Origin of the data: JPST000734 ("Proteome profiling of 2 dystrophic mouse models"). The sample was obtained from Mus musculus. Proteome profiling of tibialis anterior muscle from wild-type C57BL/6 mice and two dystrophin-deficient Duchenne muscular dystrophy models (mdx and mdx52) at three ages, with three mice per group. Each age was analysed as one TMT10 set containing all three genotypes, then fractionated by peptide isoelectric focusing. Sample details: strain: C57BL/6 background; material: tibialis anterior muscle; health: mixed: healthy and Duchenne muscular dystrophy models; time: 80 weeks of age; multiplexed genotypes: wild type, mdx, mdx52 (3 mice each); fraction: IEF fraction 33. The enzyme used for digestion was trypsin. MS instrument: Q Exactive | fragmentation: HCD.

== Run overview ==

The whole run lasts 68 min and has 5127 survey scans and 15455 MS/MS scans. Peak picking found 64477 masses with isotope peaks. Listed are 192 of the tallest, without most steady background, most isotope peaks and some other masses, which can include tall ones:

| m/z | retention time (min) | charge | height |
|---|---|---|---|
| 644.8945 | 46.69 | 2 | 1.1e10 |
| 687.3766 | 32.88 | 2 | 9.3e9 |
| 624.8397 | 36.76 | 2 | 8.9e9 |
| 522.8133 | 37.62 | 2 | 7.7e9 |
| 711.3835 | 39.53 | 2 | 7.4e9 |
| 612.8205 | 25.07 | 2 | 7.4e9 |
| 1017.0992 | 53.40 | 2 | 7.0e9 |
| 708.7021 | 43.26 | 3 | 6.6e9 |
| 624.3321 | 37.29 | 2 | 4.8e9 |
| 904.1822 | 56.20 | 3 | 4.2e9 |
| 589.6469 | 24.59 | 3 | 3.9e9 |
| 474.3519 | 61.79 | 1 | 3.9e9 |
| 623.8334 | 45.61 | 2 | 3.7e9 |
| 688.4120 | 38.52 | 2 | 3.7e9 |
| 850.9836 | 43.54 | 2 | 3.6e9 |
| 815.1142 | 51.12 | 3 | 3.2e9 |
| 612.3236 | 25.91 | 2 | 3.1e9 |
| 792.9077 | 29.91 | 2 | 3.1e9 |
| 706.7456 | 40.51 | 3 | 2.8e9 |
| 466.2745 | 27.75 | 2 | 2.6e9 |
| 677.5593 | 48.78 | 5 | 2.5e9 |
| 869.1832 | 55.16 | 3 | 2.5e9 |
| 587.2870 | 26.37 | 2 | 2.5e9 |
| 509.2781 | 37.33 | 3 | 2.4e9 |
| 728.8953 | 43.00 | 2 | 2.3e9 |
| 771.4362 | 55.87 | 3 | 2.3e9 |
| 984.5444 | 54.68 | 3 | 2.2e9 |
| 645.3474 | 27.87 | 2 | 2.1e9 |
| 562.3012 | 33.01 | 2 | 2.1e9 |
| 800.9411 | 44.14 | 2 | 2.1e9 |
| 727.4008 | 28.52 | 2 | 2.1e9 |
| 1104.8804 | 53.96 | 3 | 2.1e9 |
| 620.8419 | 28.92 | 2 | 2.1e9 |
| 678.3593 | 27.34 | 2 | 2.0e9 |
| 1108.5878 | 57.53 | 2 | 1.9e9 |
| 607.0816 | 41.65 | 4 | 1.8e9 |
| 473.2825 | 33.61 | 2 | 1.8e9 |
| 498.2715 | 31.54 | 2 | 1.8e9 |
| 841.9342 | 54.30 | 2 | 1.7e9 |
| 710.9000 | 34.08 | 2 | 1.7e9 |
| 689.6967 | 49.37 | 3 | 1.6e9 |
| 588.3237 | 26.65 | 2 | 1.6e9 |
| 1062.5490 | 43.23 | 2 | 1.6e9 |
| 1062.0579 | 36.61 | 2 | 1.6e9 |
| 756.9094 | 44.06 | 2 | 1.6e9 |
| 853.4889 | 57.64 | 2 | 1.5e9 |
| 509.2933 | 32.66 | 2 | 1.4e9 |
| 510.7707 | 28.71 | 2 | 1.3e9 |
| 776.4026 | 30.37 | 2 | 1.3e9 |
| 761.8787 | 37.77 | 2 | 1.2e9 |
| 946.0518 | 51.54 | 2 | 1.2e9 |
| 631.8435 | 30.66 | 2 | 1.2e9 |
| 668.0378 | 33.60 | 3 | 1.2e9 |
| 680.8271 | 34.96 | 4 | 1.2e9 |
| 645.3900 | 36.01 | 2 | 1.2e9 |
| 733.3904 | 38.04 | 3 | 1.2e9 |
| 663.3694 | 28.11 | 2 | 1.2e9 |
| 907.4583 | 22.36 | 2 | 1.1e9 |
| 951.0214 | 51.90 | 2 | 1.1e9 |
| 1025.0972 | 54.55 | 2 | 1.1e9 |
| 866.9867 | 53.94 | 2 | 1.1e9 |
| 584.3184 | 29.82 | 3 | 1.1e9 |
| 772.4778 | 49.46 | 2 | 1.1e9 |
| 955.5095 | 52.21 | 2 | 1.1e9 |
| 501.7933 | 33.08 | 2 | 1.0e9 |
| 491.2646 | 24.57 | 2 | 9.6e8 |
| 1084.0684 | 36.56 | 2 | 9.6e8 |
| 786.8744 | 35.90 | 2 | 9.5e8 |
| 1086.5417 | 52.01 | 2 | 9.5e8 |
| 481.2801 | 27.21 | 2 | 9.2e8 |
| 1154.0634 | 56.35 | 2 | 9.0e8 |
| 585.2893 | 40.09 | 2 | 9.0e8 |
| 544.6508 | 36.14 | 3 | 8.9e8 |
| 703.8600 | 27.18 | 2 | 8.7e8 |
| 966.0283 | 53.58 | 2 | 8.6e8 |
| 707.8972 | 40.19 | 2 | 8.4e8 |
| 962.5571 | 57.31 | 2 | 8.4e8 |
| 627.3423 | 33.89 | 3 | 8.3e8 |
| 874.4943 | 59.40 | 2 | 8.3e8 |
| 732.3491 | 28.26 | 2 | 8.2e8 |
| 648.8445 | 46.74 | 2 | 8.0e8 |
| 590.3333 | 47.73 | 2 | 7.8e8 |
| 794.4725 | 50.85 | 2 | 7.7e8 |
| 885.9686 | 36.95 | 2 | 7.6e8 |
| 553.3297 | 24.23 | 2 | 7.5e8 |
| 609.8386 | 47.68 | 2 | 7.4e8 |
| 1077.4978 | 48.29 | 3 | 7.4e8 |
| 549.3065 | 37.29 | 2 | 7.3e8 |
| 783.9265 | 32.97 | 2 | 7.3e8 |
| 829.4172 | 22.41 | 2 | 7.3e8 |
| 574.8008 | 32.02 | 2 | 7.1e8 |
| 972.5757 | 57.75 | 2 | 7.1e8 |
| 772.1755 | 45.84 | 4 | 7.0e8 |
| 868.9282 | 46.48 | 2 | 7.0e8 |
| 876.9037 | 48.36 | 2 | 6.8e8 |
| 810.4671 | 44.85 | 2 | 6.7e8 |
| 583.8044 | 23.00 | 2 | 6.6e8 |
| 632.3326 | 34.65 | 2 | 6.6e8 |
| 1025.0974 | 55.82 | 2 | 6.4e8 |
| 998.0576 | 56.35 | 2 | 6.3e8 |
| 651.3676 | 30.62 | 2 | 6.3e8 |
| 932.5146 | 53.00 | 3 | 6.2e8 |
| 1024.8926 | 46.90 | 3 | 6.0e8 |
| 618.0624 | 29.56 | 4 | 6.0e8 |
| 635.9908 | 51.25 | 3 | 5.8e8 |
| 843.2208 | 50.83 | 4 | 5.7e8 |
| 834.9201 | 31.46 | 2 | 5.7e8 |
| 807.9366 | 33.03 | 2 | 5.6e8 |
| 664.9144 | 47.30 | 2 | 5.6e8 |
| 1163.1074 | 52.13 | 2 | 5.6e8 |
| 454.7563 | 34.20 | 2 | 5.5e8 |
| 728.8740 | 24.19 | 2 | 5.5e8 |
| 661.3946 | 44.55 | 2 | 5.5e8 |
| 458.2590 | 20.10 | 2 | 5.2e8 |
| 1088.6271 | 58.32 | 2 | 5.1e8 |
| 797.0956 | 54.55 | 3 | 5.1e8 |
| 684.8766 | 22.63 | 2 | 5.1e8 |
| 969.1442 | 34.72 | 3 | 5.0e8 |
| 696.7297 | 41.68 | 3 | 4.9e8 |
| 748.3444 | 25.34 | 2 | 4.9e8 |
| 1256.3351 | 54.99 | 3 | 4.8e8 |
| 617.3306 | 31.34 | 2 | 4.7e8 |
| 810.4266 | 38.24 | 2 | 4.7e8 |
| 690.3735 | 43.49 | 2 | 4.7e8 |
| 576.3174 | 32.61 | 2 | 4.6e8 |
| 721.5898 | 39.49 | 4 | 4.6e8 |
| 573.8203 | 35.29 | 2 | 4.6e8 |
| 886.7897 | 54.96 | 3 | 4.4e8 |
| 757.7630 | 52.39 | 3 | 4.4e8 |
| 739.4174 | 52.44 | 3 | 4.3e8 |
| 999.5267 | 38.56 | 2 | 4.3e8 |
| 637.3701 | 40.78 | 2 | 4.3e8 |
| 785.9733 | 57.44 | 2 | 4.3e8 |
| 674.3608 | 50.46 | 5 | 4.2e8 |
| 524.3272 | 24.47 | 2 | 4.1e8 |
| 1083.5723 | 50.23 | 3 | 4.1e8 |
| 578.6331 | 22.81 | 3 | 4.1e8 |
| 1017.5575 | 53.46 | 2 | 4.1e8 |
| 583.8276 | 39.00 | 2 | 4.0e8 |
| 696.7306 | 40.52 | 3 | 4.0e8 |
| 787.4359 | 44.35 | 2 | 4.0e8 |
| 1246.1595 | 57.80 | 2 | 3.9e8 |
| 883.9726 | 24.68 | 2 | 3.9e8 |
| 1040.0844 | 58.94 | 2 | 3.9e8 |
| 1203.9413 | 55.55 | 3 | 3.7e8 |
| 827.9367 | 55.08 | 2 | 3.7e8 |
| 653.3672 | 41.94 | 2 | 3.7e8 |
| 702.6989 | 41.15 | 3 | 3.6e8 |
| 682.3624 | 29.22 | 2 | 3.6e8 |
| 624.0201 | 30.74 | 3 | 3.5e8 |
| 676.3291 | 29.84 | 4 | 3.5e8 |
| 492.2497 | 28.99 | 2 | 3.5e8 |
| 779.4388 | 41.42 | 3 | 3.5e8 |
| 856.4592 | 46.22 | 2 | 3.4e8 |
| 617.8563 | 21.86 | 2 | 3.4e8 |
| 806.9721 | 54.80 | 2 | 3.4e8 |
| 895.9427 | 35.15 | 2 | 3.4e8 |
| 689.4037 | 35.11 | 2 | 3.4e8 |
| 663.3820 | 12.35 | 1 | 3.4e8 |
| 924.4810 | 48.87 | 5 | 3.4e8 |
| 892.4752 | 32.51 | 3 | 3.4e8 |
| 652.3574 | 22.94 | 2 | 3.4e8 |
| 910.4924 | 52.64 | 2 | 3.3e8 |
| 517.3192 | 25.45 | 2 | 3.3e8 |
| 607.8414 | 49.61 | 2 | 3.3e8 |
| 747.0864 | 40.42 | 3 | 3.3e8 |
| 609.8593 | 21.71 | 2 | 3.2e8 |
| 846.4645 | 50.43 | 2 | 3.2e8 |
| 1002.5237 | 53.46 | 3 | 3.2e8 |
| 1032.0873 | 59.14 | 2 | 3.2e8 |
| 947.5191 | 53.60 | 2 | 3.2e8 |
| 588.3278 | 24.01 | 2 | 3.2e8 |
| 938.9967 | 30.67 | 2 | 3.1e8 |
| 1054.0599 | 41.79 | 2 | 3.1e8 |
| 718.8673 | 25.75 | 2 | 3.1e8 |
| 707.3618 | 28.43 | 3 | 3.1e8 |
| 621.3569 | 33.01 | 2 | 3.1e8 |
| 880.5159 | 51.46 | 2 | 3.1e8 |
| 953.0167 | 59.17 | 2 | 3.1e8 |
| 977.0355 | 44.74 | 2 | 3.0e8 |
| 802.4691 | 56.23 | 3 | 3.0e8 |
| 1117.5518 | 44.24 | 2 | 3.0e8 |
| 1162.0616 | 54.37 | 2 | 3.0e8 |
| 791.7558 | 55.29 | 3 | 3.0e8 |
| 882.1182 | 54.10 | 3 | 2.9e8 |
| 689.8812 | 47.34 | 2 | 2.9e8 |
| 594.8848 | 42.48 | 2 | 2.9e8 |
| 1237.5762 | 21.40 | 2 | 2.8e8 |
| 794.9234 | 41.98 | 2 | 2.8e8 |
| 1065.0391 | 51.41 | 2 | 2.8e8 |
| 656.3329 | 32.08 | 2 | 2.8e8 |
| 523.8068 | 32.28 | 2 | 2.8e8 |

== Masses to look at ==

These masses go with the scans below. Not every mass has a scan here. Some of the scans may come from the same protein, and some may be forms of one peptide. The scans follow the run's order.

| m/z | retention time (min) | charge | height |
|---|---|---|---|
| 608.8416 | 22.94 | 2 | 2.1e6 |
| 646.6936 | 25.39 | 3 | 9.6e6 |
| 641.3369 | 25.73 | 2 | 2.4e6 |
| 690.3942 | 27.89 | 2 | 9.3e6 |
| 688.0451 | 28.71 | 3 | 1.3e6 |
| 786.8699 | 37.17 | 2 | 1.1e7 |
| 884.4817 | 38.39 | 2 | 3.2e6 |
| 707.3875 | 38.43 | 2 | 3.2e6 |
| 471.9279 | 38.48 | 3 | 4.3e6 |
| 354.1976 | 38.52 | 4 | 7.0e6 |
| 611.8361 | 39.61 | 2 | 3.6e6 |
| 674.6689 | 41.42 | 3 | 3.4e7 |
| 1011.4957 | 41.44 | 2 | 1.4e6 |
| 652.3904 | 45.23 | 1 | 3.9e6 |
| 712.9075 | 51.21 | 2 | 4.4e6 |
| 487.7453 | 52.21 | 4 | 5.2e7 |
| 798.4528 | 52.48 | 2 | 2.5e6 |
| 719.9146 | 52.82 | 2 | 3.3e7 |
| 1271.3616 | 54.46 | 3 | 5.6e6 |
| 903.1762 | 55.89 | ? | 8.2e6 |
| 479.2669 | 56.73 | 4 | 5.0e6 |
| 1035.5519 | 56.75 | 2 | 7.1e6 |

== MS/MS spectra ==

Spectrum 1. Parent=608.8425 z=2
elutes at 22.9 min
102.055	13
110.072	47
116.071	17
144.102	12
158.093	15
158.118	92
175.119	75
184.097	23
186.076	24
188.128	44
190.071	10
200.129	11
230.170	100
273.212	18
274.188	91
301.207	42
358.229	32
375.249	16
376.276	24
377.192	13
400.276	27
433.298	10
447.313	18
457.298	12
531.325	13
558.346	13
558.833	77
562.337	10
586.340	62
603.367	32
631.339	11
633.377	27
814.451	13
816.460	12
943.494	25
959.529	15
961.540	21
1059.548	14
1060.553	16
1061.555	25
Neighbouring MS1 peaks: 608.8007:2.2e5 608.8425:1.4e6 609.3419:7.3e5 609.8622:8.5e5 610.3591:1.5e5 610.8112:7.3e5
Sequence: [TMT6plex]-AVGEK[Succinyl]EVR [0.90]
From: NADH dehydrogenase [ubiquinone] 1 alpha subcomplex subunit 9, mitochondrial (Ndufa9, Q9DC69)
Assigned peaks: {"175.119": "y1", "274.188": "y2", "631.339": "y4", "301.207": "b1", "400.276": "b2", "457.298": "b3", "586.340": "b4", "814.451": "b5", "943.494": "b6", "158.093": "y1-NH3", "273.212": "a1", "558.346": "a4", "102.055": "imm(E)", "230.170": "intact tag"}

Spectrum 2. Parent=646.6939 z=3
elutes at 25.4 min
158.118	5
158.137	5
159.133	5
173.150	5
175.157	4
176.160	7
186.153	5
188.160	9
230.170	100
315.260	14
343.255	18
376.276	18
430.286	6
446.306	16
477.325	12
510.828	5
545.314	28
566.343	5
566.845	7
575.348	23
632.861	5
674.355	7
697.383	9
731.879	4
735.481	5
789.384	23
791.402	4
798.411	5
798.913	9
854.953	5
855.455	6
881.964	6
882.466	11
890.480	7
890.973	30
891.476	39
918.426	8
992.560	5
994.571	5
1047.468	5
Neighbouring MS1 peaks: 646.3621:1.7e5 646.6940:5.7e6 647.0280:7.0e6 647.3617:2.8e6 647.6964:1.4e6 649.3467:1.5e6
Sequence: [TMT6plex]-LSDEDEEGK[TMT6plex]TK[TMT6plex] [0.99]
From: Cardiomyopathy-associated protein 5 (Cmya5, Q70KF4)
Assigned peaks: {"376.276": "y1", "477.325": "y2", "446.306": "y4(2+)", "510.828": "y5(2+)", "575.348": "y6(2+)", "632.861": "y7(2+)", "697.383": "y8(2+)", "798.411": "y10(2+)", "343.255": "b1", "430.286": "b2", "545.314": "b3", "674.355": "b4", "789.384": "b5", "918.426": "b6", "1047.468": "b7", "566.343": "y6-H2O(2+)", "315.260": "a1", "230.170": "intact tag", "566.845": "y6-H2O(2+) iso1", "798.913": "y10(2+) iso1"}

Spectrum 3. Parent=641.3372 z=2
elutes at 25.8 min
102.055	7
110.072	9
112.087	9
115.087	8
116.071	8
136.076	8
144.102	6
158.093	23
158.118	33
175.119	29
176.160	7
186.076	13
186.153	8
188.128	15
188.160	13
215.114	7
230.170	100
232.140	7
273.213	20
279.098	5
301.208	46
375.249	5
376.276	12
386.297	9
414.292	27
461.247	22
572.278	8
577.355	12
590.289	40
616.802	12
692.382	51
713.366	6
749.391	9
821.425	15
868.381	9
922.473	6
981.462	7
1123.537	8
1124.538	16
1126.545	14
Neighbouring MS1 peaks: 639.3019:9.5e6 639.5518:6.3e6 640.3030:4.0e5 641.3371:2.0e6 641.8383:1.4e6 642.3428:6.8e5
Sequence: [TMT6plex]-AIYDETQGR [0.99]
From: Structural maintenance of chromosomes flexible hinge domain-containing protein 1 (Smchd1, Q6P5D8)
Assigned peaks: {"175.119": "y1", "232.140": "y2", "461.247": "y4", "590.289": "y5", "868.381": "y7", "981.462": "y8", "301.208": "b1", "414.292": "b2", "577.355": "b3", "692.382": "b4", "821.425": "b5", "922.473": "b6", "158.093": "y1-NH3", "215.114": "y2-NH3", "572.278": "y5-H2O", "273.213": "a1", "386.297": "a2", "279.098": "internal YD", "102.055": "imm(E)", "112.087": "imm(R-NH3)", "136.076": "imm(Y)", "230.170": "intact tag"}

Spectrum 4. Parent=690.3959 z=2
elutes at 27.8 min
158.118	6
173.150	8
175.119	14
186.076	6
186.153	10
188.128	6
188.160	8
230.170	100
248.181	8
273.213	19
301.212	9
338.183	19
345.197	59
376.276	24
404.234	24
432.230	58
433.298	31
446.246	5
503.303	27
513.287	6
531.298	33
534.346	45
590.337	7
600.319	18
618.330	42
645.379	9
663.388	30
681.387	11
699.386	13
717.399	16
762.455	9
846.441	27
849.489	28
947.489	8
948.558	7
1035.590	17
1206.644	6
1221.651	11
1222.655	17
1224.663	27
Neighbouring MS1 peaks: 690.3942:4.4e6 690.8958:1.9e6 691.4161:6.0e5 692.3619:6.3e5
Sequence: [TMT6plex]-DSVSVETGK[TMT6plex] [0.99]
From: Myosin-binding protein C, fast-type (Mybpc2, Q5XKE0)
Assigned peaks: {"376.276": "y1", "433.298": "y2", "534.346": "y3", "663.388": "y4", "762.455": "y5", "849.489": "y6", "948.558": "y7", "1035.590": "y8", "345.197": "b1", "432.230": "b2", "531.298": "b3", "618.330": "b4", "717.399": "b5", "846.441": "b6", "947.489": "b7", "645.379": "y4-H2O", "513.287": "b3-H2O", "600.319": "b4-H2O", "699.386": "b5-H2O", "404.234": "a2", "503.303": "a3", "590.337": "a4", "681.387": "precursor-H2O(2+)", "230.170": "intact tag"}

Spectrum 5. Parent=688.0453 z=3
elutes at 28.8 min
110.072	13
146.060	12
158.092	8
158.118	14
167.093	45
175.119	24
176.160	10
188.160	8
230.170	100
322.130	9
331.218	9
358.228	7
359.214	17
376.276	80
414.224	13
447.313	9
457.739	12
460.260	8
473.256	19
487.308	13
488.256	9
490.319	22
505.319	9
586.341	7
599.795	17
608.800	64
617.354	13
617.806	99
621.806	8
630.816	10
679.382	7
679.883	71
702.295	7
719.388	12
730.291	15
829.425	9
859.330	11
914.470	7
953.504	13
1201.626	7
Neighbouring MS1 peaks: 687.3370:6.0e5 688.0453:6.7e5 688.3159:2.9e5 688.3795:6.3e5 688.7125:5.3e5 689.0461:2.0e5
Sequence: [TMT6plex]-QDLQDK[TMT6plex]TTEEQLR [0.90]
From: Nucleoprotein TPR (Tpr, F6ZDS4)
Assigned peaks: {"175.119": "y1", "617.354": "y8(2+)", "358.228": "b1", "473.256": "b2", "586.341": "b3", "829.425": "b5", "158.092": "y1-NH3", "230.170": "intact tag"}

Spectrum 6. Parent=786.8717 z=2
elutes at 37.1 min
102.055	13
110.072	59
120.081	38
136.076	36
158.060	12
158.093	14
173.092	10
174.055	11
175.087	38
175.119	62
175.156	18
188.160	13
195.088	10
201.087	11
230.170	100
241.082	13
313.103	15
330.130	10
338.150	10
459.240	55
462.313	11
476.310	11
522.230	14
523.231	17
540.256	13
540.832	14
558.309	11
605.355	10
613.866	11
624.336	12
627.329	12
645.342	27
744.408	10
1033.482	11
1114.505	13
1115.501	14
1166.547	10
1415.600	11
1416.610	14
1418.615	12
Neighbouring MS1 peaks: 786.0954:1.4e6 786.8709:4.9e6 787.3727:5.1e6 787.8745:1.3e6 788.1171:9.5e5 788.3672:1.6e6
Sequence: [TMT6plex]-GGDVSVC[Carbamidomethyl]EW[Oxidation]YR [0.75]
From: Cytochrome c oxidase subunit 6B1 (Cox6b1, P56391), if the peptide is right
Assigned peaks: {"175.119": "y1", "540.256": "y3", "1114.505": "y8", "459.240": "b3", "558.309": "b4", "645.342": "b5", "744.408": "b6", "1033.482": "b8", "158.093": "y1-NH3", "523.231": "y3-NH3", "627.329": "b5-H2O", "102.055": "imm(E)", "136.076": "imm(Y)", "230.170": "intact tag", "1115.501": "y8 iso1"}

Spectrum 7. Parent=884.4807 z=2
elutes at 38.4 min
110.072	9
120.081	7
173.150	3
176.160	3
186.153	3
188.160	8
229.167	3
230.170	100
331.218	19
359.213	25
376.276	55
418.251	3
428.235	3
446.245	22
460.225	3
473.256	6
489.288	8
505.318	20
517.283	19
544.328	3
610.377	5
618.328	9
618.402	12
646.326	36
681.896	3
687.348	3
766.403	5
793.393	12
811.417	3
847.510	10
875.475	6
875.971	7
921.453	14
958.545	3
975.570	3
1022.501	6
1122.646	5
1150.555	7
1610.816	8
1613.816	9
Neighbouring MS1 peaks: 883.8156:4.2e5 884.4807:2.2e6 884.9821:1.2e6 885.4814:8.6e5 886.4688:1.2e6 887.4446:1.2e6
Sequence: [TMT6plex]-ESAEFQTQLEK[TMT6plex] [0.99]
From: Nucleoprotein TPR (Tpr, F6ZDS4)
Assigned peaks: {"376.276": "y1", "505.318": "y2", "618.402": "y3", "847.510": "y5", "975.570": "y6", "1122.646": "y7", "359.213": "b1", "446.245": "b2", "517.283": "b3", "646.326": "b4", "793.393": "b5", "921.453": "b6", "1022.501": "b7", "1150.555": "b8", "958.545": "y6-NH3", "428.235": "b2-H2O", "331.218": "a1", "418.251": "a2", "489.288": "a3", "618.328": "a4", "875.475": "precursor-H2O(2+)", "875.971": "precursor-NH3(2+)", "120.081": "imm(F)", "230.170": "intact tag"}

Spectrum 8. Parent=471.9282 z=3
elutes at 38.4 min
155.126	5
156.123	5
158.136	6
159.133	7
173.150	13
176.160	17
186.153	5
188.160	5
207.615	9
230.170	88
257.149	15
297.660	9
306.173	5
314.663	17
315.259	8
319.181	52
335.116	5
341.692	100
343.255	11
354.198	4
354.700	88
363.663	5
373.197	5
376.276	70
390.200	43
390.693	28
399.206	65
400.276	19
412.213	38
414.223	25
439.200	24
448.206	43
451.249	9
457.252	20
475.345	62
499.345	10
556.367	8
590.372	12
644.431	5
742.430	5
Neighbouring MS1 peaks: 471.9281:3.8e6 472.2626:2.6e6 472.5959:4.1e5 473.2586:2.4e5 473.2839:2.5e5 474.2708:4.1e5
Sequence: [TMT6plex]-LGVTADDVK[TMT6plex] + a calcium ion in place of two protons (+37.947 Da) (site open) [0.90]
From: Malate dehydrogenase, cytoplasmic (Mdh1, P14152)
Assigned peaks: {"376.276": "y1", "475.345": "y2", "314.663": "y3(2+)", "343.255": "b1", "400.276": "b2", "499.345": "b3", "363.663": "y4-NH3(2+)", "315.259": "a1", "230.170": "intact tag"}

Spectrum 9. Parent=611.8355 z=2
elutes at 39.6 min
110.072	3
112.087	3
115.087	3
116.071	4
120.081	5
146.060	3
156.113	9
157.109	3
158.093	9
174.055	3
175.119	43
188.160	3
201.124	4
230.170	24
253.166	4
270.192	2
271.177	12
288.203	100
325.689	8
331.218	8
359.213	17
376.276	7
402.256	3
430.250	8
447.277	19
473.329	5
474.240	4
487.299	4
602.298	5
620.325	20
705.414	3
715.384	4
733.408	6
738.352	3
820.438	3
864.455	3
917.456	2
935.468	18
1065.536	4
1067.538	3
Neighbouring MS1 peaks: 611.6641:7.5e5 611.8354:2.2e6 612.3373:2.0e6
Sequence: [TMT6plex]-EAW[Trp->Kynurenin]ISDIR [0.90]
From: Coronin-7 (Coro7, Q9D2V7)
Assigned peaks: {"175.119": "y1", "288.203": "y2", "864.455": "y7", "359.213": "b1", "430.250": "b2", "620.325": "b3", "733.408": "b4", "820.438": "b5", "935.468": "b6", "157.109": "y1-H2O", "158.093": "y1-NH3", "270.192": "y2-H2O", "271.177": "y2-NH3", "917.456": "b6-H2O", "331.218": "a1", "402.256": "a2", "705.414": "a4", "201.124": "internal IS", "112.087": "imm(R-NH3)", "230.170": "intact tag"}

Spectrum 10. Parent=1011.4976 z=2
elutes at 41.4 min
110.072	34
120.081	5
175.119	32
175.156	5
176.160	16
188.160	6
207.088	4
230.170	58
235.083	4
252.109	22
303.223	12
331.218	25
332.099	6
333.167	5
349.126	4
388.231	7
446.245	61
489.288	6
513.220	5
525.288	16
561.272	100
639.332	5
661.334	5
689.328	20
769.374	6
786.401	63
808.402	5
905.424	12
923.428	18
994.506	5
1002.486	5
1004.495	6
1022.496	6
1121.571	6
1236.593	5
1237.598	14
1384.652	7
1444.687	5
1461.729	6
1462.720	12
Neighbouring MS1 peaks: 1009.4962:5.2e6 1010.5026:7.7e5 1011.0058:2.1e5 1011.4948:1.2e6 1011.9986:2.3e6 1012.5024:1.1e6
Sequence: [TMT6plex]-TDDQFSVVDFNHNVR [0.99]
From: Inter-alpha-trypsin inhibitor heavy chain H2 (Itih2, Q61703)
Assigned peaks: {"175.119": "y1", "388.231": "y3", "525.288": "y4", "639.332": "y5", "786.401": "y6", "1461.729": "y12", "331.218": "b1", "446.245": "b2", "561.272": "b3", "689.328": "b4", "923.428": "b6", "1022.496": "b7", "1121.571": "b8", "1236.593": "b9", "769.374": "y6-NH3", "1444.687": "y12-NH3", "905.424": "b6-H2O", "1004.495": "b7-H2O", "303.223": "a1", "661.334": "a4", "994.506": "a7", "1002.486": "precursor-H2O(2+)", "252.109": "internal NH", "513.220": "internal FNHN", "110.072": "imm(H)", "120.081": "imm(F)", "230.170": "intact tag"}

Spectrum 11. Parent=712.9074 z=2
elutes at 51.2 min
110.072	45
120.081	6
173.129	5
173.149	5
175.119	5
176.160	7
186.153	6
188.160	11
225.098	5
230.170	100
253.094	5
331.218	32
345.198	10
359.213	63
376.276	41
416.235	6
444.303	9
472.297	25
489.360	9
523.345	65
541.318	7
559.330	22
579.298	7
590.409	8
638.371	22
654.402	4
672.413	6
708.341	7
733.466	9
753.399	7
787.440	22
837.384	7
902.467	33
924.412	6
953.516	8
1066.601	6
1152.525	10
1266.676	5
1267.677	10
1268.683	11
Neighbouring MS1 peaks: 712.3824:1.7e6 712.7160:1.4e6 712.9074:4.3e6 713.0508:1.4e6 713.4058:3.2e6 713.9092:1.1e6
Sequence: [TMT6plex]-ELSLDDFK[TMT6plex] [0.99]
From: Thioredoxin-dependent peroxide reductase, mitochondrial (Prdx3, P20108)
Assigned peaks: {"376.276": "y1", "523.345": "y2", "638.371": "y3", "753.399": "y4", "953.516": "y6", "1066.601": "y7", "359.213": "b1", "472.297": "b2", "559.330": "b3", "672.413": "b4", "787.440": "b5", "902.467": "b6", "541.318": "b3-H2O", "654.402": "b4-H2O", "331.218": "a1", "444.303": "a2", "120.081": "imm(F)", "230.170": "intact tag"}

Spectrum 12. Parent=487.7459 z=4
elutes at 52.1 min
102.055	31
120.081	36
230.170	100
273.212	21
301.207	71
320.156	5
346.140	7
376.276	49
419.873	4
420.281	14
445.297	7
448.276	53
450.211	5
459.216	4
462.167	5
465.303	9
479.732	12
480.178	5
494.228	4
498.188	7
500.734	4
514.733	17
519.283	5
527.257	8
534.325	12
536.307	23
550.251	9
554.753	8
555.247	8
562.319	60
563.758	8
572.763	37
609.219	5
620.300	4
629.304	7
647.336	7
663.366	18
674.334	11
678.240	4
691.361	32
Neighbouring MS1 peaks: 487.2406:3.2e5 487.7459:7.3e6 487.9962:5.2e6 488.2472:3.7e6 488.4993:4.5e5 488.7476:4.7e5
Sequence: [TMT6plex]-AFNELGEALAEC[Carbamidomethyl]K[TMT6plex] + a calcium ion in place of two protons (+37.947 Da) (site open) [0.90]
From: Myosin-binding protein C, fast-type (Mybpc2, Q5XKE0)
Assigned peaks: {"376.276": "y1", "536.307": "y2", "572.763": "y8(2+)", "629.304": "y9(2+)", "301.207": "b1", "448.276": "b2", "562.319": "b3", "691.361": "b4", "519.283": "y2-NH3", "647.336": "y3-H2O", "563.758": "y8-H2O(2+)", "620.300": "y9-H2O(2+)", "674.334": "b4-NH3", "273.212": "a1", "420.281": "a2", "534.325": "a3", "663.366": "a4", "102.055": "imm(E)", "120.081": "imm(F)", "230.170": "intact tag"}

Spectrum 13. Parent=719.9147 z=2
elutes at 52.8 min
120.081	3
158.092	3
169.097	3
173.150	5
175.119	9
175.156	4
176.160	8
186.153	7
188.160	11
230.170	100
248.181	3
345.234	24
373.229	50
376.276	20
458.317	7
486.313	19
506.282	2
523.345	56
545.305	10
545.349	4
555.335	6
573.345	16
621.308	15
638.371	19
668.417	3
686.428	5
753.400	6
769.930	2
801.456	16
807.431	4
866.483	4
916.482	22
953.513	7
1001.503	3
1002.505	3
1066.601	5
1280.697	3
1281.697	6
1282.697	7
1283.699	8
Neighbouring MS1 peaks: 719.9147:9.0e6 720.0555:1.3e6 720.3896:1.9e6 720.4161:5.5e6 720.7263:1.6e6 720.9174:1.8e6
Against scan 11, this peptide measures about 14.01 Da heavier. Recurring here: scan 11's y1, y2, y3, y4, y6 and y7. Shifted by that mass: scan 11's b1 to 373.229, b2 to 486.313, b3 to 573.345, b4 to 686.428, b5 to 801.456.
Sequence: [TMT6plex]-E[Methyl]LSLDDFK[TMT6plex] [0.90]
From: Thioredoxin-dependent peroxide reductase, mitochondrial (Prdx3, P20108)
Assigned peaks: {"376.276": "y1", "523.345": "y2", "638.371": "y3", "753.400": "y4", "866.483": "y5", "953.513": "y6", "1066.601": "y7", "373.229": "b1", "486.313": "b2", "573.345": "b3", "686.428": "b4", "801.456": "b5", "916.482": "b6", "555.335": "b3-H2O", "668.417": "b4-H2O", "345.234": "a1", "458.317": "a2", "545.349": "a3", "120.081": "imm(F)", "230.170": "intact tag"}

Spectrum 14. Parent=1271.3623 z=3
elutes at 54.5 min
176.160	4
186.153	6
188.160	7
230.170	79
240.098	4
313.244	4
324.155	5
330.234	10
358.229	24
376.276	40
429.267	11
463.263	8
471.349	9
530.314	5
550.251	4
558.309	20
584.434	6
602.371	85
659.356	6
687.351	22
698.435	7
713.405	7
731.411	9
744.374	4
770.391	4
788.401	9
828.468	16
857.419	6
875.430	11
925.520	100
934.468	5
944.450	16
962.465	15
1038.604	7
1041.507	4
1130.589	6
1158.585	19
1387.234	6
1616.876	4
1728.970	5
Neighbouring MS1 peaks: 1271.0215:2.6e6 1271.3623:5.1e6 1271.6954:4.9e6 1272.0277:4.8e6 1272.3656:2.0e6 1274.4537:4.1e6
Sequence: [TMT6plex]-QAEETSSPVPGSFLSGEQELIK[TMT6plex]LPPEPEK[TMT6plex] isolated at M+1 [0.99]
From: Cardiomyopathy-associated protein 5 (Cmya5, Q70KF4)
Assigned peaks: {"376.276": "y1", "602.371": "y3", "731.411": "y4", "828.468": "y5", "925.520": "y6", "463.263": "y6(2+)", "1038.604": "y7", "698.435": "y8(2+)", "358.229": "b1", "429.267": "b2", "558.309": "b3", "687.351": "b4", "788.401": "b5", "875.430": "b6", "962.465": "b7", "1158.585": "b9", "1387.234": "b22(2+)", "713.405": "y4-H2O", "770.391": "b5-H2O", "857.419": "b6-H2O", "944.450": "b7-H2O", "1041.507": "b8-H2O", "330.234": "a1", "530.314": "a3", "659.356": "a4", "934.468": "a7", "1130.589": "a9", "324.155": "internal PPE", "471.349": "internal IK[TMT6plex]", "550.251": "internal PPEPE", "584.434": "internal LIK[TMT6plex]", "230.170": "intact tag"}

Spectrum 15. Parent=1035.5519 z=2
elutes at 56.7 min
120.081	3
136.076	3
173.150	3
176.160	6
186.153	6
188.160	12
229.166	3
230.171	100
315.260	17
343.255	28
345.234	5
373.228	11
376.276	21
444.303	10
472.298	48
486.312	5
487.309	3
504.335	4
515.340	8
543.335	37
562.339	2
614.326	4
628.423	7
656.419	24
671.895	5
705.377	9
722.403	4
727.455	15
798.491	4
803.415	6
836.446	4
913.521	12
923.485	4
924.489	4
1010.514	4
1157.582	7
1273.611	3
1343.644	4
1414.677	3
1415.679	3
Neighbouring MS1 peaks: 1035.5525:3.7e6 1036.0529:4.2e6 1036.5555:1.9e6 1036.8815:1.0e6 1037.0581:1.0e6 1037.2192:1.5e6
Sequence: [TMT6plex]-LEALAADFSSNW[Dioxidation]QK[TMT6plex] [0.90]
From: SUN domain-containing protein 2 (Sun2, Q8BJS4)
Assigned peaks: {"376.276": "y1", "504.335": "y2", "722.403": "y3", "836.446": "y4", "923.485": "y5", "1010.514": "y6", "1157.582": "y7", "1343.644": "y9", "1414.677": "y10", "343.255": "b1", "472.298": "b2", "543.335": "b3", "656.419": "b4", "727.455": "b5", "798.491": "b6", "913.521": "b7", "487.309": "y2-NH3", "705.377": "y3-NH3", "315.260": "a1", "444.303": "a2", "515.340": "a3", "628.423": "a4", "120.081": "imm(F)", "230.171": "intact tag", "924.489": "y5 iso1", "1415.679": "y10 iso1"}

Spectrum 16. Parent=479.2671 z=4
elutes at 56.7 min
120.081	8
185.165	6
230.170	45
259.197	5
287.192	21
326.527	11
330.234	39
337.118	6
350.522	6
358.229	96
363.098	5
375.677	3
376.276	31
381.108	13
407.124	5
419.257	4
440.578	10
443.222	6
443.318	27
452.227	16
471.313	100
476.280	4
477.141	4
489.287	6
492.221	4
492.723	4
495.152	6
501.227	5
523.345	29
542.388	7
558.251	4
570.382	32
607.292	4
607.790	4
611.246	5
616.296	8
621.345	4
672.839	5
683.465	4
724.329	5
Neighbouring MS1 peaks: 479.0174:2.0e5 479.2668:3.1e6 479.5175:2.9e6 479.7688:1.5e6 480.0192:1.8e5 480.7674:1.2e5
Sequence: [TMT6plex]-GALVIVNDLGGDFK[TMT6plex] with a calcium ion in place of two protons (+37.947 Da); the site is not settled [0.90]
From: Peroxisomal multifunctional enzyme type 2 (Hsd17b4, P51660)
Assigned peaks: {"376.276": "y1", "523.345": "y2", "616.296": "y9(2+)", "672.839": "y10(2+)", "287.192": "b1", "358.229": "b2", "471.313": "b3", "570.382": "b4", "683.465": "b5", "621.345": "y3-NH3", "501.227": "y7-NH3(2+)", "558.251": "y8-NH3(2+)", "607.292": "y9-H2O(2+)", "259.197": "a1", "330.234": "a2", "443.318": "a3", "542.388": "a4", "381.108": "internal ND[Cation:Ca]L", "120.081": "imm(F)", "230.170": "intact tag", "607.790": "y9-H2O(2+) iso1"}

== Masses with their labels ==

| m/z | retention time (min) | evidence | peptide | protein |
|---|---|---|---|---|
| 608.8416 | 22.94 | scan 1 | [TMT6plex]-AVGEK[Succinyl]EVR | Ndufa9 |
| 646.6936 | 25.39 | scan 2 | [TMT6plex]-LSDEDEEGK[TMT6plex]TK[TMT6plex] | Cmya5 |
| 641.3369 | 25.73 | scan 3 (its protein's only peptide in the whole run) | [TMT6plex]-AIYDETQGR | Smchd1 (rests on one peptide) |
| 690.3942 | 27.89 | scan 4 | [TMT6plex]-DSVSVETGK[TMT6plex] | Mybpc2 |
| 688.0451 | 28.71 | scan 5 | [TMT6plex]-QDLQDK[TMT6plex]TTEEQLR | Tpr |
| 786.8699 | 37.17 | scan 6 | [TMT6plex]-GGDVSVC[Carbamidomethyl]EW[Oxidation]YR (uncertain) | Cox6b1, if the peptide is right |
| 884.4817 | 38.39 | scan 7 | [TMT6plex]-ESAEFQTQLEK[TMT6plex] | Tpr |
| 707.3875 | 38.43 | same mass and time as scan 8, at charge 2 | [TMT6plex]-LGVTADDVK[TMT6plex] + a calcium ion in place of two protons (+37.947 Da) (site open) | Mdh1 |
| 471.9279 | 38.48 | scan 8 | [TMT6plex]-LGVTADDVK[TMT6plex] with a calcium ion in place of two protons (+37.947 Da) (unlocalised) | Mdh1 |
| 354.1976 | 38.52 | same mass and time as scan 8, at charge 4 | [TMT6plex]-LGVTADDVK[TMT6plex] plus a calcium ion in place of two protons (+37.947 Da), site not determined | Mdh1 |
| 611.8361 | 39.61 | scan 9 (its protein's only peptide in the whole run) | [TMT6plex]-EAW[Trp->Kynurenin]ISDIR | Coro7 (rests on one peptide) |
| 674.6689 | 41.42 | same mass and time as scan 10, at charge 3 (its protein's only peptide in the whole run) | [TMT6plex]-TDDQFSVVDFNHNVR | Itih2 (rests on one peptide) |
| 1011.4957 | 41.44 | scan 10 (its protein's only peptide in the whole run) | [TMT6plex]-TDDQFSVVDFNHNVR | Itih2 (rests on one peptide) |
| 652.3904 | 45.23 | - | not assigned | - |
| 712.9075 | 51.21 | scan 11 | [TMT6plex]-ELSLDDFK[TMT6plex] | Prdx3 |
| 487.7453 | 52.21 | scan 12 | [TMT6plex]-AFNELGEALAEC[Carbamidomethyl]K[TMT6plex] with a calcium ion in place of two protons (+37.947 Da); the site is not settled | Mybpc2 |
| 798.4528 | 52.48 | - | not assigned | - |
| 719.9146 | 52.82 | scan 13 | [TMT6plex]-E[Methyl]LSLDDFK[TMT6plex] | Prdx3 |
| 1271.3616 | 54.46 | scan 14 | [TMT6plex]-QAEETSSPVPGSFLSGEQELIK[TMT6plex]LPPEPEK[TMT6plex] isolated at M+1 | Cmya5 |
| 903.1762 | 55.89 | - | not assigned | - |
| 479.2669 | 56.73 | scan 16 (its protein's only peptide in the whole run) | [TMT6plex]-GALVIVNDLGGDFK[TMT6plex] + a calcium ion in place of two protons (+37.947 Da) (site open) | Hsd17b4 (rests on one peptide) |
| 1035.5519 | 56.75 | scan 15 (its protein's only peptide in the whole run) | [TMT6plex]-LEALAADFSSNW[Dioxidation]QK[TMT6plex] | Sun2 (rests on one peptide) |

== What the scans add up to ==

- Scans 2 and 14: 2 peptides of Cardiomyopathy-associated protein 5 (Cmya5, Q70KF4). These scans cover residues 51-61 and 1654-1682 of its 3739 residues.
- Scans 4 and 12: 2 peptides of Myosin-binding protein C, fast-type (Mybpc2, Q5XKE0). These scans cover residues 55-63 and 1117-1129 of its 1136 residues.
- Scans 5 and 7: 2 peptides of Nucleoprotein TPR (Tpr, F6ZDS4). These scans cover residues 1070-1080 and 1604-1616 of its 2431 residues.